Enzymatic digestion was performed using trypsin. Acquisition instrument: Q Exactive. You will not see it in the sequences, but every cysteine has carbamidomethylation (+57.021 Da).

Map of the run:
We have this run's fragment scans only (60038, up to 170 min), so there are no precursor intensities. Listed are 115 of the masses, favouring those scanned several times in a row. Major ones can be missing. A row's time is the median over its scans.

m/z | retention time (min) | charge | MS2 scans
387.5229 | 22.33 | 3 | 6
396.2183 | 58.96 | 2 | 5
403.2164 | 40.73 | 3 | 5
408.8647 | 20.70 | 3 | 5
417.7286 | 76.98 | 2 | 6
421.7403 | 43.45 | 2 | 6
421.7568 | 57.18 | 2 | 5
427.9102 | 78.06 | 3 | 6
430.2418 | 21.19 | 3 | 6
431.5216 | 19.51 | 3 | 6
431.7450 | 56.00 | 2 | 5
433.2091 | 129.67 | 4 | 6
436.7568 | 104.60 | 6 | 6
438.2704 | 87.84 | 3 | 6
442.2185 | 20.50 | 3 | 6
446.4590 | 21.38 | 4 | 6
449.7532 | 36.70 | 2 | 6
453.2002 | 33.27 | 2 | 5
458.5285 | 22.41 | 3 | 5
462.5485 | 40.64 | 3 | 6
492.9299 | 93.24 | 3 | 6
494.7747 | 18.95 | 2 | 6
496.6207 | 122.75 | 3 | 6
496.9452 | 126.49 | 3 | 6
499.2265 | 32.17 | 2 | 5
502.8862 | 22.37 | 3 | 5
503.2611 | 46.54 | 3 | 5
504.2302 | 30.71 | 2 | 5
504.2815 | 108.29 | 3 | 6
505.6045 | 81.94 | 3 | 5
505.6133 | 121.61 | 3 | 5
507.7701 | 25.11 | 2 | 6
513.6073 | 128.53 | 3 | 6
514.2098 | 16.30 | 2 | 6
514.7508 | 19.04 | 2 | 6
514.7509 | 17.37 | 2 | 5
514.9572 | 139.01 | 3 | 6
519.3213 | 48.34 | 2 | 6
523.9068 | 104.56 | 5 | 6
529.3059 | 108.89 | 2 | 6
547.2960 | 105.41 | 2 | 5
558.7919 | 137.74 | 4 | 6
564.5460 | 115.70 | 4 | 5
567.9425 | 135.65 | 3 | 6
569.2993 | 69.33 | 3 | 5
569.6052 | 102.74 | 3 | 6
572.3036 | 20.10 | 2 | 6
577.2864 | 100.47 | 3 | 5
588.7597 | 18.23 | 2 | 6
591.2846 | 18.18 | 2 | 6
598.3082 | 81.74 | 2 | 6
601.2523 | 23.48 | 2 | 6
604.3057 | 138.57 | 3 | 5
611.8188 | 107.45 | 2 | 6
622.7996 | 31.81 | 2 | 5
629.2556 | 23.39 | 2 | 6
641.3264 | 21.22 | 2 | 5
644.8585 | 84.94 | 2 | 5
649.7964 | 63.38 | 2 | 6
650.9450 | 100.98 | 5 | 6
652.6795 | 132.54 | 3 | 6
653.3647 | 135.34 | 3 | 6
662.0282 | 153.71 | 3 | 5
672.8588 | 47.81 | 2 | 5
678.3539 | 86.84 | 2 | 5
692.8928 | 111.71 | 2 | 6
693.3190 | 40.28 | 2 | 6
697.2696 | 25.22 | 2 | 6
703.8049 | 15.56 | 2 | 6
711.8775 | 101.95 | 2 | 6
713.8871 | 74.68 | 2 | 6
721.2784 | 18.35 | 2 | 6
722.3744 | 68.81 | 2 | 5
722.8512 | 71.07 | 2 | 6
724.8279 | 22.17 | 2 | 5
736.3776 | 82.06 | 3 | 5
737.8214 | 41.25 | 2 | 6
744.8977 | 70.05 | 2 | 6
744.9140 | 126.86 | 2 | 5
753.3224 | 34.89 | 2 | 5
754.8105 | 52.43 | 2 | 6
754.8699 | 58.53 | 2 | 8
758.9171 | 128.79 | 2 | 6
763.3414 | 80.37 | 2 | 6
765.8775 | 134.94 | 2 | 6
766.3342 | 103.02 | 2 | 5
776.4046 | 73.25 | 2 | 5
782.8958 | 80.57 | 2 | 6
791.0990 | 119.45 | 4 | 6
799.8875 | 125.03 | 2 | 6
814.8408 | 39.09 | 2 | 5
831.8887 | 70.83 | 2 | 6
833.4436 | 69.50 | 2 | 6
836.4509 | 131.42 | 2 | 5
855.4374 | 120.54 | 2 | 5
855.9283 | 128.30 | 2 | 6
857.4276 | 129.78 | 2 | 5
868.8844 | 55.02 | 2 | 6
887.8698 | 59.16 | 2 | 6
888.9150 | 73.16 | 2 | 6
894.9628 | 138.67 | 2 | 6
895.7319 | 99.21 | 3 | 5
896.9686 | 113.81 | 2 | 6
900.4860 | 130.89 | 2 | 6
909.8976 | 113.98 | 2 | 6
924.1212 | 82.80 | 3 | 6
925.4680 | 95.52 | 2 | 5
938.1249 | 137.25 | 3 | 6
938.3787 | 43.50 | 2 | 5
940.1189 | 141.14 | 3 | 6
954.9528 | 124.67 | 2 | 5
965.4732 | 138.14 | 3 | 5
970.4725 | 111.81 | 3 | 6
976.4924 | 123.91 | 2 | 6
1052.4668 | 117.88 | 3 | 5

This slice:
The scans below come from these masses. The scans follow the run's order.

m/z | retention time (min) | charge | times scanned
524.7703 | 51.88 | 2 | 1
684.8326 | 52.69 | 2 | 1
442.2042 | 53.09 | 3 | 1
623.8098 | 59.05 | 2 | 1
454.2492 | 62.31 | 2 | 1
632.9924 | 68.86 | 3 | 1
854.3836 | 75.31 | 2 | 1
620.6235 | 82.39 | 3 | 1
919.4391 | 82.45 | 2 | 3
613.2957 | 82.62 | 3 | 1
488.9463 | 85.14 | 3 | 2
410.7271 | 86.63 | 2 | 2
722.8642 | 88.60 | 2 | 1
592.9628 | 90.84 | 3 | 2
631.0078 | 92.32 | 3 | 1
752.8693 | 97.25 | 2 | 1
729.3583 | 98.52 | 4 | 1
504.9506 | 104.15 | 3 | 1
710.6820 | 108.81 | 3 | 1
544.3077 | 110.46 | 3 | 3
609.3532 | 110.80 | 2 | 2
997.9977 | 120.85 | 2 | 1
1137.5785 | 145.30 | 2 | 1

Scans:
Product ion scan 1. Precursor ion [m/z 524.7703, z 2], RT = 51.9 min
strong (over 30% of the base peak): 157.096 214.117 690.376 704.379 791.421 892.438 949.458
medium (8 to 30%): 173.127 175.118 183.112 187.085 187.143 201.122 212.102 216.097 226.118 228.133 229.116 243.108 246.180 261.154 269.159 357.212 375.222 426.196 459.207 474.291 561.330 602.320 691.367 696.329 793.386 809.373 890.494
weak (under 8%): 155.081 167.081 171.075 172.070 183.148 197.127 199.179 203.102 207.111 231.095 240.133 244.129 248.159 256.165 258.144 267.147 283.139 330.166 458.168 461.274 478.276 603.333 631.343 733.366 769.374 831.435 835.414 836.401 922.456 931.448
Annotated peaks:
y2 +VK	246.180
y3 +E	375.222
y4 +V	474.291
y5 +E	603.333
y6 +T	704.379
y7 +M	835.414
y8 +G	892.438
y9 +G	949.458
b2 +VG	157.096
b3 +G	214.117
y3-H2O	357.212
y9-H2O	931.448
internal TEV	330.166
internal TEVE	459.207
Potential peptides: {"VGGMTEVEVK": 0.99}

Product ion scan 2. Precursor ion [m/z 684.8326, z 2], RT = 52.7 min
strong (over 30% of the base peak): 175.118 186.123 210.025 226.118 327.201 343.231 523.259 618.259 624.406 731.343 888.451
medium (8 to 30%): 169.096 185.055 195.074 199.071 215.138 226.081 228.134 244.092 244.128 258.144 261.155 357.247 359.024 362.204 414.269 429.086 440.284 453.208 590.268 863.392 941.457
Annotated peaks: no ion series assigned
Potential peptides: no confident match

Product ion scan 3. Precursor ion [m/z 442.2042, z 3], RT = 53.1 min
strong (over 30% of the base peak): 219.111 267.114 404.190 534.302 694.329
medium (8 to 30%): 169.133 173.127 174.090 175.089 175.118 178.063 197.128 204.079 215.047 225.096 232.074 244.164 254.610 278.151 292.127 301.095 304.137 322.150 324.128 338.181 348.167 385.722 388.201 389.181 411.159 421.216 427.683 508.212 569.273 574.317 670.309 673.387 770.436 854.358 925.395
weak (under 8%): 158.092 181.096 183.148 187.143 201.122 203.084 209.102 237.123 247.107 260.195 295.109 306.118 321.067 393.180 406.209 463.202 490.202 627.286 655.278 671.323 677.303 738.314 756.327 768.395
Annotated peaks:
y2 +MK	278.151
y3 +Q	406.209
y4 +Y	569.273
b3 +PSH	322.150
b5 +AD	508.212
b5^2+	254.610
b6 +F	655.278
b7 +T	756.327
y3-H2O	388.201
y3-NH3	389.181
b3-H2O	304.137
b5-H2O	490.202
b7-H2O	738.314
a6	627.286
Potential peptides: {"PSHADFTYQMK": 0.99}

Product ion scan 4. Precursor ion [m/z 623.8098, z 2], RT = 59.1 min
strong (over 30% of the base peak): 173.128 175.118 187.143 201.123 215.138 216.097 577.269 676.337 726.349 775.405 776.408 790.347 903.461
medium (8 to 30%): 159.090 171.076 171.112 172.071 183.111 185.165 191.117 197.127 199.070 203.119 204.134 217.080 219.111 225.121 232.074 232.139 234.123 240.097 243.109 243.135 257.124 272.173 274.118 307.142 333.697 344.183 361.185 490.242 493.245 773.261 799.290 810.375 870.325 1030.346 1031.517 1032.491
Annotated peaks:
y1 +R	175.118
y4 +AW[Oxidation]E	577.269
y5 +V	676.337
y6 +V	775.405
y7 +Q	903.461
y8 +Q	1031.517
b2 +TN	216.097
b2-NH3	199.070
immonium W	159.090
Potential peptides: {"TNQQVVAW[Oxidation]ER": 0.55}

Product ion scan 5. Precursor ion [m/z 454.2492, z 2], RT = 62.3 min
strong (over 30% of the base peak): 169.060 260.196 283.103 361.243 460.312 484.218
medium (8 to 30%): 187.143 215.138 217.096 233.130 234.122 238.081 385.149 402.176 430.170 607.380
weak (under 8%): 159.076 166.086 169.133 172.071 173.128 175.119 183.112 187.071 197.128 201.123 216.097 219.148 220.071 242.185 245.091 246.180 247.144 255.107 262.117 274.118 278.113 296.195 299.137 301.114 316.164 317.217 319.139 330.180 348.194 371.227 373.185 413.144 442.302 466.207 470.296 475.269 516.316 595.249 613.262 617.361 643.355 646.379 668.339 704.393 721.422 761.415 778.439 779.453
Annotated peaks:
y2 +LK	260.196
y3 +T	361.243
y4 +V	460.312
y5 +F	607.380
y6 +N	721.422
y7 +G	778.439
b2 +EG	187.071
b3 +N	301.114
y2-H2O	242.185
y4-H2O	442.302
y6-NH3	704.393
y7-NH3	761.415
b2-H2O	169.060
b3-H2O	283.103
b4-H2O	430.170
a2	159.076
internal GN	172.071
internal VT-CO	173.128
internal VT-H2O	183.112
internal TL-CO	187.143
internal TL-H2O	197.128
internal VT	201.123
internal TL	215.138
internal FV-CO	219.148
internal NF-CO	234.122
internal FV	247.144
internal NF	262.117
internal GNF	319.139
internal FVT-H2O	330.180
internal FVT	348.194
Potential peptides: {"EGNFVTLK": 0.98}

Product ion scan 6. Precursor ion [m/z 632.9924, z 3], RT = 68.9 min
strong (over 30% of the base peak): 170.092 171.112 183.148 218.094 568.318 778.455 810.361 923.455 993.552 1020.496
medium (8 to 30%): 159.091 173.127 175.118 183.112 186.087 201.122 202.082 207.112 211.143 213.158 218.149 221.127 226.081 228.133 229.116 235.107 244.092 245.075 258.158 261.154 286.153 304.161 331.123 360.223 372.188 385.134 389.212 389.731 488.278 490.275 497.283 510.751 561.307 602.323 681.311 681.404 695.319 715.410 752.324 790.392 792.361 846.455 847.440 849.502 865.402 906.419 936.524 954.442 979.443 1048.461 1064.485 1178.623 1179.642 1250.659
Annotated peaks:
y2 +AK	218.149
y4 +AA	360.223
y5 +H	497.283
y6 +A	568.318
y7 +I	681.404
y8 +P	778.455
y8^2+	389.731
y10 +SA	936.524
y11 +G	993.552
y12^2+ +Q	561.307
y13 +G	1178.623
y17^2+	790.392
b2 +GL	171.112
b11	1048.461
y2-NH3	201.122
internal SNE	331.123
internal PIAHA	490.275
Potential peptides: {"GLFSNEAGQGSAPIAHAAAK": 0.99}

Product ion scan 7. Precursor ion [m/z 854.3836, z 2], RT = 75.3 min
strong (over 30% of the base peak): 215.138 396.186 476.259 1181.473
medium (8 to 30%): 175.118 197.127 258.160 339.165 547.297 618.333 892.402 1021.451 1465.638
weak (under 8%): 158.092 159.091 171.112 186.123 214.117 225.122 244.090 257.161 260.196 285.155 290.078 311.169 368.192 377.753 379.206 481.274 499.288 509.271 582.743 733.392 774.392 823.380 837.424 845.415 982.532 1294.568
Annotated peaks:
y1 +R	175.118
y3 +GF	379.206
y4 +P	476.259
y5 +A	547.297
y6 +A	618.333
y8 +CN	892.402
y9 +E	1021.451
y10 +C	1181.473
y11 +I	1294.568
y14 +GGG	1465.638
y1-NH3	158.092
b2-H2O	225.122
b4-H2O	339.165
b5-H2O	396.186
b6-H2O	509.271
a2	215.138
internal IG	171.112
internal IGGG	285.155
internal CE	290.078
Potential peptides: {"EIGGGICECNAAPGFR": 0.99}

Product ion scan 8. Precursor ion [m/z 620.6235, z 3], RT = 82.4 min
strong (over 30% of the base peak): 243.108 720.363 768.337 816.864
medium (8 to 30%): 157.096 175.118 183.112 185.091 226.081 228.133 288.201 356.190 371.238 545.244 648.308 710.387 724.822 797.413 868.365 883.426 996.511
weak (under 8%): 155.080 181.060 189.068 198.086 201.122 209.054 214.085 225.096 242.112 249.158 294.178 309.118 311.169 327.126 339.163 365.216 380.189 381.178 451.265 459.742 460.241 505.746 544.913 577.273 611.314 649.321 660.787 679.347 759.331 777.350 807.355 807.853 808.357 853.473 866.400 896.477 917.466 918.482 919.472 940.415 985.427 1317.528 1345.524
Annotated peaks: no ion series assigned
Potential peptides: unassigned

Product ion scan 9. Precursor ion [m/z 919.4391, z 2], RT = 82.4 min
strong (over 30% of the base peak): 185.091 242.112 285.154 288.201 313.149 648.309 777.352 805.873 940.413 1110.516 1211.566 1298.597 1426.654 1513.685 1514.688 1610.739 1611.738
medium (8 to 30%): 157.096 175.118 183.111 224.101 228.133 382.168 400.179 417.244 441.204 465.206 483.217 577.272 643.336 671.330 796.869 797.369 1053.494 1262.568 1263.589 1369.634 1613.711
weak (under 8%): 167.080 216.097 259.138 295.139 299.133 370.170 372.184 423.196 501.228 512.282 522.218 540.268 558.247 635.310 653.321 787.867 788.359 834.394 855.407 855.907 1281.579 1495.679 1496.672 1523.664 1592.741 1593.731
Annotated peaks:
y1 +R	175.118
y2 +L	288.201
y3 +E	417.244
y4 +C	577.272
y5 +A	648.309
y6 +E	777.352
y7 +Y	940.413
y8 +I	1053.494
y9 +G	1110.516
y10 +T	1211.566
y11 +S	1298.597
y12 +A	1369.634
y13 +G	1426.654
y14 +S	1513.685
y15 +P	1610.739
y15^2+	805.873
y16^2+ +V	855.407
b3 +GAV	228.133
y11-NH3	1281.579
y14-H2O	1495.679
y14-NH3	1496.672
y15-H2O	1592.741
y15-H2O^2+	796.869
internal PS-CO	157.096
internal PS-H2O	167.080
internal PS	185.091
internal SGA	216.097
internal PSG-H2O	224.101
internal PSG	242.112
internal PSGA	313.149
internal PSGAS	400.179
internal PSGAST	501.228
y15-H2O^2+ iso1	797.369
y16^2+ iso1	855.907
y14 iso1	1514.688
y15-H2O iso1	1593.731
y15 iso1	1611.738
Potential peptides: {"GAVPSGASTGIYEACELR": 0.99}

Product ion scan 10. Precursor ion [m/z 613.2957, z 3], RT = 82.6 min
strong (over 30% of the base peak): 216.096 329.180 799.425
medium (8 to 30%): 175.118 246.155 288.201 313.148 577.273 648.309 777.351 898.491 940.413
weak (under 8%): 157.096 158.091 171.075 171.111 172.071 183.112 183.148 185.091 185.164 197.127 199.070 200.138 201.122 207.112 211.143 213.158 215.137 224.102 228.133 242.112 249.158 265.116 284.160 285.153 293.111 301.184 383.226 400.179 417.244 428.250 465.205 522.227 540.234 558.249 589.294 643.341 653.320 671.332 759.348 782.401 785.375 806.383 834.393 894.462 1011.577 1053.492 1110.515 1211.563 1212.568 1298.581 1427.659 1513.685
The same neutral mass as scan 9, at another charge and at about the same time. Shared peaks include scan 9's y4, y5, y6, y7, y8, y9, y10 and y14.
Annotated peaks:
y1 +R	175.118
y2 +L	288.201
y3 +E	417.244
y4 +C	577.273
y5 +A	648.309
y6 +E	777.351
y7 +Y	940.413
y8 +I	1053.492
y9 +G	1110.515
y10 +T	1211.563
y14	1513.685
b3 +GAV	228.133
b10	785.375
y1-NH3	158.091
y6-H2O	759.348
a3	200.138
internal SGA	216.096
internal PSG-H2O	224.102
internal PSG	242.112
internal VPS	284.160
internal PSGA	313.148
internal PSGAS	400.179
y10 iso1	1212.568
Potential peptides: {"GAVPSGASTGIYEACELR": 0.99}

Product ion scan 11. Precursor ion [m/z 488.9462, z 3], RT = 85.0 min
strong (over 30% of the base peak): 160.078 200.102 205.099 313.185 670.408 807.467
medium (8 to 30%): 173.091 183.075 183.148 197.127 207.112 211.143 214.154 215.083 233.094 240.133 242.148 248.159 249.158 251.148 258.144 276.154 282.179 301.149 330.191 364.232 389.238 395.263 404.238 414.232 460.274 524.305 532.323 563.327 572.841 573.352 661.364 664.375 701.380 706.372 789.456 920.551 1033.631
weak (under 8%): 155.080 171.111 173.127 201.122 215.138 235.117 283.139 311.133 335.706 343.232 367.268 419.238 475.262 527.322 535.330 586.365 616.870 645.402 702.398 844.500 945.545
Annotated peaks:
y2 +EK	276.154
y3 +I	389.238
y4 +A	460.274
y5 +I	573.352
y6 +P	670.408
y6^2+	335.706
y7 +H	807.467
y7^2+	404.238
y8 +I	920.551
y9 +L	1033.631
y11^2+ +AQ	616.870
b2 +MT	233.094
y2-H2O	258.144
y7-H2O	789.456
y10-NH3^2+	572.841
b2-H2O	215.083
a2	205.099
internal PIA	282.179
internal TAQ-H2O	283.139
internal TAQ	301.149
internal AQL	313.185
internal LIH	364.232
internal PIAI	395.263
internal TAQL	414.232
internal HPIA	419.238
internal PIAIE	524.305
Potential peptides: {"MTAQLIHPIAIEK": 0.99}

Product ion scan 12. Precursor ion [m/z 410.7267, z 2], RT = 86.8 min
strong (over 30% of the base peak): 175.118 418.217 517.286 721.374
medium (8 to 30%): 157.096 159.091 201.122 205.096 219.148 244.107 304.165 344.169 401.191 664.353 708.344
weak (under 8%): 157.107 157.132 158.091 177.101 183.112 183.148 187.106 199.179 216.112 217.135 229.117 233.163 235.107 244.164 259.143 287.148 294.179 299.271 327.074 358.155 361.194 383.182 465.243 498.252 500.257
Annotated peaks:
y1 +R	175.118
y2 +W	361.194
y3 +G	418.217
y4 +V	517.286
y4^2+	259.143
y5 +F	664.353
y6 +G	721.374
b2 +VG	157.096
b3 +F	304.165
y1-H2O	157.107
y1-NH3	158.091
y2-NH3	344.169
y3-NH3	401.191
y4-NH3	500.257
internal GF-CO	177.101
internal GF	205.096
internal GW-CO	216.112
internal GW	244.107
immonium W	159.091
Potential peptides: {"VGFVGWR": 0.95}

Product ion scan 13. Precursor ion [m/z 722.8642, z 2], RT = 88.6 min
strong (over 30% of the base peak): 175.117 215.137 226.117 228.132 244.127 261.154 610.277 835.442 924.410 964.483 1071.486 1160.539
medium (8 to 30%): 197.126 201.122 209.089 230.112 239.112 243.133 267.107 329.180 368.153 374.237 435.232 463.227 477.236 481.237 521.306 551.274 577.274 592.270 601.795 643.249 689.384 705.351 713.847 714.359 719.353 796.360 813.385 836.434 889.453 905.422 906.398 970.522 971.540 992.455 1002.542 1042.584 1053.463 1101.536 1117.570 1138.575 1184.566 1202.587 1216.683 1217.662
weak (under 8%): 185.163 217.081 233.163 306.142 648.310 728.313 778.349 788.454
Annotated peaks: no ion series assigned
Potential peptides: no peptide assigned

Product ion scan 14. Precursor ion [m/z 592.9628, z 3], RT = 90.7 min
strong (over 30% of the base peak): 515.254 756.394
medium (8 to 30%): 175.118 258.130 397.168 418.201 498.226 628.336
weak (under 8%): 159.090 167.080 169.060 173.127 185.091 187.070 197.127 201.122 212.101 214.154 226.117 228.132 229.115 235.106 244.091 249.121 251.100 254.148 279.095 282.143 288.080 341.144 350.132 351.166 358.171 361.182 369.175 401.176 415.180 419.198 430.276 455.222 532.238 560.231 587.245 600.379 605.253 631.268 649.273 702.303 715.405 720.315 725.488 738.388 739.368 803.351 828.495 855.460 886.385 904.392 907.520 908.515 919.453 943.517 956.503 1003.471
Annotated peaks:
y1 +R	175.118
y3 +GE	361.182
y4 +G	418.201
y5 +P	515.254
y5^2+	258.130
y6 +L	628.336
y7 +Q	756.394
y8 +V	855.460
y9 +T	956.503
y14^2+	739.368
b2 +EG	187.070
b4 +ID	415.180
b6 +YA	649.273
b7 +A	720.315
y4-NH3	401.176
y5-NH3	498.226
y7-H2O	738.388
b2-H2O	169.060
b3-H2O	282.143
b4-H2O	397.168
b5-H2O	560.231
b6-H2O	631.268
b7-H2O	702.303
b8-H2O	803.351
b9-H2O	904.392
b10-H2O	1003.471
internal TV-CO	173.127
internal TV	201.122
internal PGG	212.101
internal VQ	228.132
internal ID	229.115
internal YA	235.106
internal GGE	244.091
internal DY-CO	251.100
internal DY	279.095
internal PGGE	341.144
internal DYA	350.132
Potential peptides: {"EGIDYAATTVQLPGGER": 0.50, "EGLDYAATTVQLPGGER": 0.50}
The sequence fits with Ile and with Leu.

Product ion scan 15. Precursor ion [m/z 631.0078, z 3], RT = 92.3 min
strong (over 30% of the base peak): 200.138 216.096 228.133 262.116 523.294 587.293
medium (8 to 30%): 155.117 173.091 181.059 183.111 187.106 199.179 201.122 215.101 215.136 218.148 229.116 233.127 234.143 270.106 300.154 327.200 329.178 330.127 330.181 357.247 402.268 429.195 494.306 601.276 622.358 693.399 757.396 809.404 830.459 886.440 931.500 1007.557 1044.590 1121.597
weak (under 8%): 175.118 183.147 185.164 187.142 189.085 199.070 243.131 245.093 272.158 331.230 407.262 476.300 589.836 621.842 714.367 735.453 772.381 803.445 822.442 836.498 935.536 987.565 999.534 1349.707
Annotated peaks:
y3 +PIK	357.247
y4 +H	494.306
y5 +Q	622.358
y6 +L	735.453
y7 +T	836.498
y9 +GN	1007.557
y10 +N	1121.597
y12 +DL	1349.707
b2 +NL	228.133
b3 +V	327.200
a2	200.138
internal NTL	329.178
internal DVD	330.127
internal VDVD	429.195
Potential peptides: {"NLVDVDLNGNTLQHPIK via the M+1 peak": 0.99}

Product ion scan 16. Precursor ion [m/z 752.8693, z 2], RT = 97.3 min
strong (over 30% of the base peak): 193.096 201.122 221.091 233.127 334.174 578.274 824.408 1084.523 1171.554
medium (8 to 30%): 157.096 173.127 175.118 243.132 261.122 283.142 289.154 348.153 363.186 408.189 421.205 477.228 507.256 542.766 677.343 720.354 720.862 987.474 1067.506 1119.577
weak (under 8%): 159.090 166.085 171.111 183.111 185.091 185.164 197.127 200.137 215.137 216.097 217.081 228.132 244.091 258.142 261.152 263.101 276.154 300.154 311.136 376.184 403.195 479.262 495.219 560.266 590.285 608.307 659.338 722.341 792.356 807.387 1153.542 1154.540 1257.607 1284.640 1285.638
Annotated peaks:
y2 +EK	276.154
y3 +S	363.186
y4 +N	477.228
y5 +T	578.274
y6 +V	677.343
y7 +F	824.408
y8 +Y	987.474
y9 +P	1084.523
y9^2+	542.766
y10 +S	1171.554
y11 +L	1284.640
b2 +GY	221.091
b3 +L	334.174
b4 +S	421.205
y2-H2O	258.142
y5-H2O	560.266
y6-H2O	659.338
y7-NH3	807.387
y9-NH3	1067.506
y10-H2O	1153.542
y10-NH3	1154.540
b4-H2O	403.195
a2	193.096
internal SP-CO	157.096
internal LS-CO	173.127
internal LS-H2O	183.111
internal SP	185.091
internal LS	201.122
internal TN	216.097
internal SE	217.081
internal PY-CO	233.127
internal PY	261.122
internal YF-CO	283.142
internal YF	311.136
internal SPY	348.153
internal PYF	408.189
internal SPYF	495.219
internal PYFV	507.256
internal PYFVT	608.307
y11 iso1	1285.638
Potential peptides: {"GYLSPYFVTNSEK": 0.99}

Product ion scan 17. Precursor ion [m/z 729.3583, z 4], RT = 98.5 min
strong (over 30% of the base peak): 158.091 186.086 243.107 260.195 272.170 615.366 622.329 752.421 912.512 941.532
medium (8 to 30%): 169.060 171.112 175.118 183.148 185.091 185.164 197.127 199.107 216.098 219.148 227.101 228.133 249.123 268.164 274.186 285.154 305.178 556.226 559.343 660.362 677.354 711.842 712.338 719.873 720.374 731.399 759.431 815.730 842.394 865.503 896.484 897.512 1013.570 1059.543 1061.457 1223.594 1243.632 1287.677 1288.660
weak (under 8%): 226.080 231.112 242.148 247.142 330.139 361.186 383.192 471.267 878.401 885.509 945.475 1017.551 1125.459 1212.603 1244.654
Annotated peaks:
y2 +LK	260.195
y5 +VAE	559.343
y7 +GD	731.399
y9 +PL	941.532
y9^2+	471.267
y13	1287.677
y18^2+	945.475
y23^3+	815.730
b2 +NA	186.086
b3 +G	243.107
b2-NH3	169.060
b3-NH3	226.080
a2	158.091
internal AGI	242.148
internal PLG	268.164
internal GIN	285.154
internal PLGD	383.192
internal PEDVD	556.226
Potential peptides: {"NAGINPEDVDHINTHGTSTPLGDVAELK": 0.90}

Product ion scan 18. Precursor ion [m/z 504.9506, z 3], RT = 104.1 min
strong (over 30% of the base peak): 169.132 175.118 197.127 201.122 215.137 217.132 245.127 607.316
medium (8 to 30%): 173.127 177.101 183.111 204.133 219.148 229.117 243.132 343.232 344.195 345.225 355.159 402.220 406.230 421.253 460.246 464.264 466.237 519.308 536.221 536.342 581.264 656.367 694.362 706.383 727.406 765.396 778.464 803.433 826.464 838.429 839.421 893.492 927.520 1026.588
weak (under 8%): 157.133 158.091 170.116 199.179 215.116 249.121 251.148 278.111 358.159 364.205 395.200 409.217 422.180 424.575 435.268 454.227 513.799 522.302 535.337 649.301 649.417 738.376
Annotated peaks:
y2 +GK	204.133
y4 +TT	406.230
y5 +I	519.308
y6 +H	656.367
y7 +A	727.406
y7^2+	364.205
y8 +V	826.464
y9 +T	927.520
y9^2+	464.264
y10 +V	1026.588
y10^2+	513.799
b2 +EI	243.132
a2	215.137
internal PFV	344.195
internal TVAH	409.217
internal VAHI	421.253
Potential peptides: {"EIPFVTVAHITTGK": 0.99}

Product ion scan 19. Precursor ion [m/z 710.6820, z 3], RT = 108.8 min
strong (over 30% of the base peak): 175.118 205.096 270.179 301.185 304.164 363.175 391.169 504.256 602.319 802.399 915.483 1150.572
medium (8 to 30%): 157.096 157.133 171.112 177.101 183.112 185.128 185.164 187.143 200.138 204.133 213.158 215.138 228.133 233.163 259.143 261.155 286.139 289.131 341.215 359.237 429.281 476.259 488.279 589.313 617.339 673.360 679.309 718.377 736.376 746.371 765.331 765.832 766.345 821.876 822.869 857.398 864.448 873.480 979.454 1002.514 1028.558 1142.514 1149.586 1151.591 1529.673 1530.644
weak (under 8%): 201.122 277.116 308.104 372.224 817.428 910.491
Annotated peaks:
y2 +GK	204.133
y3 +P	301.185
y4 +K	429.281
y5 +C	589.313
y6 +F	736.376
y7 +Q	864.448
y8 +D	979.454
y9 +Y	1142.514
y11^2+ +TN	679.309
y13 +GD	1529.673
y13^2+	765.331
y14^2+ +L	821.876
b5	488.279
b11	1151.591
internal GLG	228.133
internal VLG	270.179
internal LGD	286.139
internal AVLG	341.215
y13^2+ iso1	765.832
Potential peptides: {"FAVLGLGDTNYDQFCKPGK": 0.99}

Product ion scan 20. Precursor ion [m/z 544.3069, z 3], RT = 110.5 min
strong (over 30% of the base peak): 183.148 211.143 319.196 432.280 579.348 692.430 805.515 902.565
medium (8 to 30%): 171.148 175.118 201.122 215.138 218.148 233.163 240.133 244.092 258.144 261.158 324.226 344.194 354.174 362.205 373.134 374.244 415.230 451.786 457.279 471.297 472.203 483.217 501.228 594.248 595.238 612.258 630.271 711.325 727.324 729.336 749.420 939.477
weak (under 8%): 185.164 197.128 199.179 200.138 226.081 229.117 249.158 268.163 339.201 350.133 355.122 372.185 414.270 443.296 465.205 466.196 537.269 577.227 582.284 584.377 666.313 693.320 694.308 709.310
Annotated peaks:
y2 +AK	218.148
y3 +T	319.196
y4 +L	432.280
y5 +F	579.348
y6 +I	692.430
y7 +I	805.515
y8 +P	902.565
y8^2+	451.786
b2 +EK	258.144
b3 +N	372.185
b4 +E	501.228
b5 +E	630.271
b6 +V	729.336
b8 +PI	939.477
y2-H2O	200.138
y2-NH3	201.122
y4-H2O	414.270
b2-H2O	240.133
b3-H2O	354.174
b4-H2O	483.217
b5-H2O	612.258
b6-H2O	711.325
a3	344.194
internal PI-CO	183.148
internal VP	197.128
internal PI	211.143
internal LT	215.138
internal NE-H2O	226.081
internal EV	229.117
internal IF-CO	233.163
internal NE	244.092
internal IF	261.158
internal PII	324.226
internal NEE-H2O	355.122
internal FLT	362.205
internal NEE	373.134
internal IIF	374.244
internal PIIF	471.297
internal NEEV	472.203
internal PIIFL	584.377
Potential peptides: {"EKNEEVPIIFLTAK": 0.99}

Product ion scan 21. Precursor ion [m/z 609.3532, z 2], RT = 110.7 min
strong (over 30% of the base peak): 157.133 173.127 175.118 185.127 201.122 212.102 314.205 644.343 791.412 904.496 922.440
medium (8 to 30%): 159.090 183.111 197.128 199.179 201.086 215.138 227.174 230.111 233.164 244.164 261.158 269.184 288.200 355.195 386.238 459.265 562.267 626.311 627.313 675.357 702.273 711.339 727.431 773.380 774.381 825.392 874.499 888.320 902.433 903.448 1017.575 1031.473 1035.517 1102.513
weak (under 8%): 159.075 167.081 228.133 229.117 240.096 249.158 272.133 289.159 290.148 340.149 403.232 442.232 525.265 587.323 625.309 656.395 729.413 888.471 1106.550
Annotated peaks:
y1 +R	175.118
y2 +N	289.159
y4 +GL	459.265
y5 +Q	587.323
y6 +G	644.343
y7 +F	791.412
y8 +I	904.496
y9 +I	1017.575
b2 +SL	201.122
b3 +I	314.205
y2-NH3	272.133
y6-NH3	627.313
y7-NH3	774.381
b2-H2O	183.111
a2	173.127
internal LI-CO	199.179
internal LI	227.174
internal LN	228.133
internal IF-CO	233.164
internal IF	261.158
Potential peptides: {"SLIIFGQGLNR": 0.99}

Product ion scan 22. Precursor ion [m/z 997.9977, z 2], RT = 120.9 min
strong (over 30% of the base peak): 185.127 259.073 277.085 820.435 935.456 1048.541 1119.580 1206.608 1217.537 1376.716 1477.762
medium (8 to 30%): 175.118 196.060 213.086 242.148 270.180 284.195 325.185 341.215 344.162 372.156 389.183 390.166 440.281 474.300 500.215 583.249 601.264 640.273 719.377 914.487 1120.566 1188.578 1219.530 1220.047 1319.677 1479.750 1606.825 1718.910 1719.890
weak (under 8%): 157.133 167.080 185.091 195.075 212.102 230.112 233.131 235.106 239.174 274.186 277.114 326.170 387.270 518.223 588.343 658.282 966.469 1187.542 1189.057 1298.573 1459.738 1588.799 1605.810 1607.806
Annotated peaks:
y1 +R	175.118
y10	1119.580
y11 +S	1206.608
y12 +I	1319.677
y13 +G	1376.716
y14 +T	1477.762
y15 +Q	1605.810
y16 +I	1718.910
b2 +EM[Oxidation]	277.085
b3 +I	390.166
b4 +Q	518.223
y14-H2O	1459.738
y15-NH3	1588.799
b2-CH4SO	213.086
b2-H2O	259.073
b3-CH4SO	326.170
b3-H2O	372.156
b4-H2O	500.215
b5-H2O	601.264
b6-H2O	658.282
b11-H2O	1187.542
internal IA-CO	157.133
internal IA	185.127
internal QT-H2O	212.102
internal QT	230.112
internal IQ	242.148
internal M[Oxidation]IQ	389.183
Potential peptides: {"EM[Oxidation]IQTGISTIDVMNSIAR": 0.90}

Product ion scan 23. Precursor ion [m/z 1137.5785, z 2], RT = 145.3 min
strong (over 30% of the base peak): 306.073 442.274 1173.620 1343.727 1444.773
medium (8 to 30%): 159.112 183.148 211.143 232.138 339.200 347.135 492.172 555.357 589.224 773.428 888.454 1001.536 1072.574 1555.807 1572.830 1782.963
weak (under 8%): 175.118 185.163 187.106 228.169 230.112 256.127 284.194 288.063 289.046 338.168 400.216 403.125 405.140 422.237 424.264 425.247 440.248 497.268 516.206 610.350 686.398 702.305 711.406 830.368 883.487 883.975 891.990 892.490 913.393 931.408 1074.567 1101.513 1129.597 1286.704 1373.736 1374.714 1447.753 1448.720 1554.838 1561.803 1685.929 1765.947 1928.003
Annotated peaks: no ion series assigned
Potential peptides: none found

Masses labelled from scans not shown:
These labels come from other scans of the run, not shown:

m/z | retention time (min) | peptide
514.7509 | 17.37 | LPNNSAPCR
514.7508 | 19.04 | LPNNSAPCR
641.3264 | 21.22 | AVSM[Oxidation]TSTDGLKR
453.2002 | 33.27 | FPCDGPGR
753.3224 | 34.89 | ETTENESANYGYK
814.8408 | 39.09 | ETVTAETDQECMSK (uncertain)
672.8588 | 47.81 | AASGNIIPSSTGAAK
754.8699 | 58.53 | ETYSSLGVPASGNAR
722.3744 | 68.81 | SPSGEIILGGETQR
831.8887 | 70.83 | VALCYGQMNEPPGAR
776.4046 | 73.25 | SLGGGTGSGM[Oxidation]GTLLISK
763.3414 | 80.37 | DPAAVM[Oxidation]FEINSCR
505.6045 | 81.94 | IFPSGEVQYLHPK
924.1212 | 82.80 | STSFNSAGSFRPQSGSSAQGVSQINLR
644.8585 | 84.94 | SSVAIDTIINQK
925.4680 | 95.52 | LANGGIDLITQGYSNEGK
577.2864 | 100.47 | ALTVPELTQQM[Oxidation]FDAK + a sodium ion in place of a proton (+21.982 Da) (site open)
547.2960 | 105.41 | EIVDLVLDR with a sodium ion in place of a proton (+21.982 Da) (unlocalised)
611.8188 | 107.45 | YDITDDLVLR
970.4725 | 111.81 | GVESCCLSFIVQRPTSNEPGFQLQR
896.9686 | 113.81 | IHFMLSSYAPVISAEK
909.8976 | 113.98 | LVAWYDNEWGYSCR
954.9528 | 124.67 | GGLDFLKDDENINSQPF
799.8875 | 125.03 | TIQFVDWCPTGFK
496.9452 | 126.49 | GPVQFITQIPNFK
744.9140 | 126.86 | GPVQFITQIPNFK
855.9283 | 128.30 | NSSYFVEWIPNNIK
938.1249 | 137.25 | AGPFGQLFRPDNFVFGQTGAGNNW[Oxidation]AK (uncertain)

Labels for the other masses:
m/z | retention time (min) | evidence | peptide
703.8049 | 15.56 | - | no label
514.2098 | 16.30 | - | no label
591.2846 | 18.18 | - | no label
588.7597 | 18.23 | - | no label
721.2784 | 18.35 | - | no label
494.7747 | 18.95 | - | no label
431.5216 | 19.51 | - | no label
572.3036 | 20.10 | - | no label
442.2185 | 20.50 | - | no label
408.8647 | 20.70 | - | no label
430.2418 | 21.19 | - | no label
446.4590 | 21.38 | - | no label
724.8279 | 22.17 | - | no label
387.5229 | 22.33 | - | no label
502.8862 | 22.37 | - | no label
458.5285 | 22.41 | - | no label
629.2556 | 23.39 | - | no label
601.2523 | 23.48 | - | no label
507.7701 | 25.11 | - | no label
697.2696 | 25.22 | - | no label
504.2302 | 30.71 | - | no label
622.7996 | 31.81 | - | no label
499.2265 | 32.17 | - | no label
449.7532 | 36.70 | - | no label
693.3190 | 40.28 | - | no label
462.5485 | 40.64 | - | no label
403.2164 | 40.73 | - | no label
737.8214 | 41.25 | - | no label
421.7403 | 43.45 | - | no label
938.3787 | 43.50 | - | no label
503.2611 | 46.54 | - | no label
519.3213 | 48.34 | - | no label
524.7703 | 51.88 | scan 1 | VGGMTEVEVK
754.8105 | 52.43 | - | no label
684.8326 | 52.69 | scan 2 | no label
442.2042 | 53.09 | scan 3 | PSHADFTYQMK
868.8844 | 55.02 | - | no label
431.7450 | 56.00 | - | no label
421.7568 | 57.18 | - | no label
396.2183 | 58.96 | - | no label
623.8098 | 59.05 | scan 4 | TNQQVVAW[Oxidation]ER (uncertain)
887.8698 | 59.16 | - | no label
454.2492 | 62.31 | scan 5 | EGNFVTLK
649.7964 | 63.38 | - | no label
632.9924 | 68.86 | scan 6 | GLFSNEAGQGSAPIAHAAAK
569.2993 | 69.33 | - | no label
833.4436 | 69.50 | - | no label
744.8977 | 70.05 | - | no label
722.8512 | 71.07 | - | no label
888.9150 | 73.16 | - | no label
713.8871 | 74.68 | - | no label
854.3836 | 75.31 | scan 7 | EIGGGICECNAAPGFR
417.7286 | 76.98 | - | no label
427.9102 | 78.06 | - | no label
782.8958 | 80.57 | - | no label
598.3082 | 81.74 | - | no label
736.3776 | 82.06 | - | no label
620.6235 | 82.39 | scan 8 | no label
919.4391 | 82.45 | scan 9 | GAVPSGASTGIYEACELR
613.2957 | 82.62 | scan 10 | GAVPSGASTGIYEACELR
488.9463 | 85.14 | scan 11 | MTAQLIHPIAIEK
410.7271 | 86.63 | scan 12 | VGFVGWR
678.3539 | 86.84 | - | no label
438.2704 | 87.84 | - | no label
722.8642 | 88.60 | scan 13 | no label
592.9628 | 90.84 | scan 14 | EGIDYAATTVQLPGGER (I or L uncertain)
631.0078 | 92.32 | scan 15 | NLVDVDLNGNTLQHPIK via the M+1 peak
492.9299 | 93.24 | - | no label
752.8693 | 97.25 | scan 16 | GYLSPYFVTNSEK
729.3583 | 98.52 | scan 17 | NAGINPEDVDHINTHGTSTPLGDVAELK
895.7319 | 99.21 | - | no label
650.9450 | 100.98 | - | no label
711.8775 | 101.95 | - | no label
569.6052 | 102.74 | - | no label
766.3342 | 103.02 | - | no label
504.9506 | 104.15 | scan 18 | EIPFVTVAHITTGK
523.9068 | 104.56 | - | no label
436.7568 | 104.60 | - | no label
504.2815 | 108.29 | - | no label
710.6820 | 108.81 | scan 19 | FAVLGLGDTNYDQFCKPGK
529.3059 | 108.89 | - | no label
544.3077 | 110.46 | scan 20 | EKNEEVPIIFLTAK
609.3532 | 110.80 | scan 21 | SLIIFGQGLNR
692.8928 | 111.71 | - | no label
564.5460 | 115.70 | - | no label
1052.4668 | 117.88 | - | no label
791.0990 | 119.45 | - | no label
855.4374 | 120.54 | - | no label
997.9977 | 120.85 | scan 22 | EM[Oxidation]IQTGISTIDVMNSIAR
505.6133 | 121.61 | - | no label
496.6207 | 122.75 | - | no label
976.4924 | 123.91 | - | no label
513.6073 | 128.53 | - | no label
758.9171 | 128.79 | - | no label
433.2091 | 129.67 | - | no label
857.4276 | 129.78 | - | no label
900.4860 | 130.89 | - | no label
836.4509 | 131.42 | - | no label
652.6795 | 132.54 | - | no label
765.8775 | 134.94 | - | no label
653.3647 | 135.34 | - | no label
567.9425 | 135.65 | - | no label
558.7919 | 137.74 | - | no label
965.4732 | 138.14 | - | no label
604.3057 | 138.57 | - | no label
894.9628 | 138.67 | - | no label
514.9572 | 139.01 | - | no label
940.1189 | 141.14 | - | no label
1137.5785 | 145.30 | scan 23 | no label
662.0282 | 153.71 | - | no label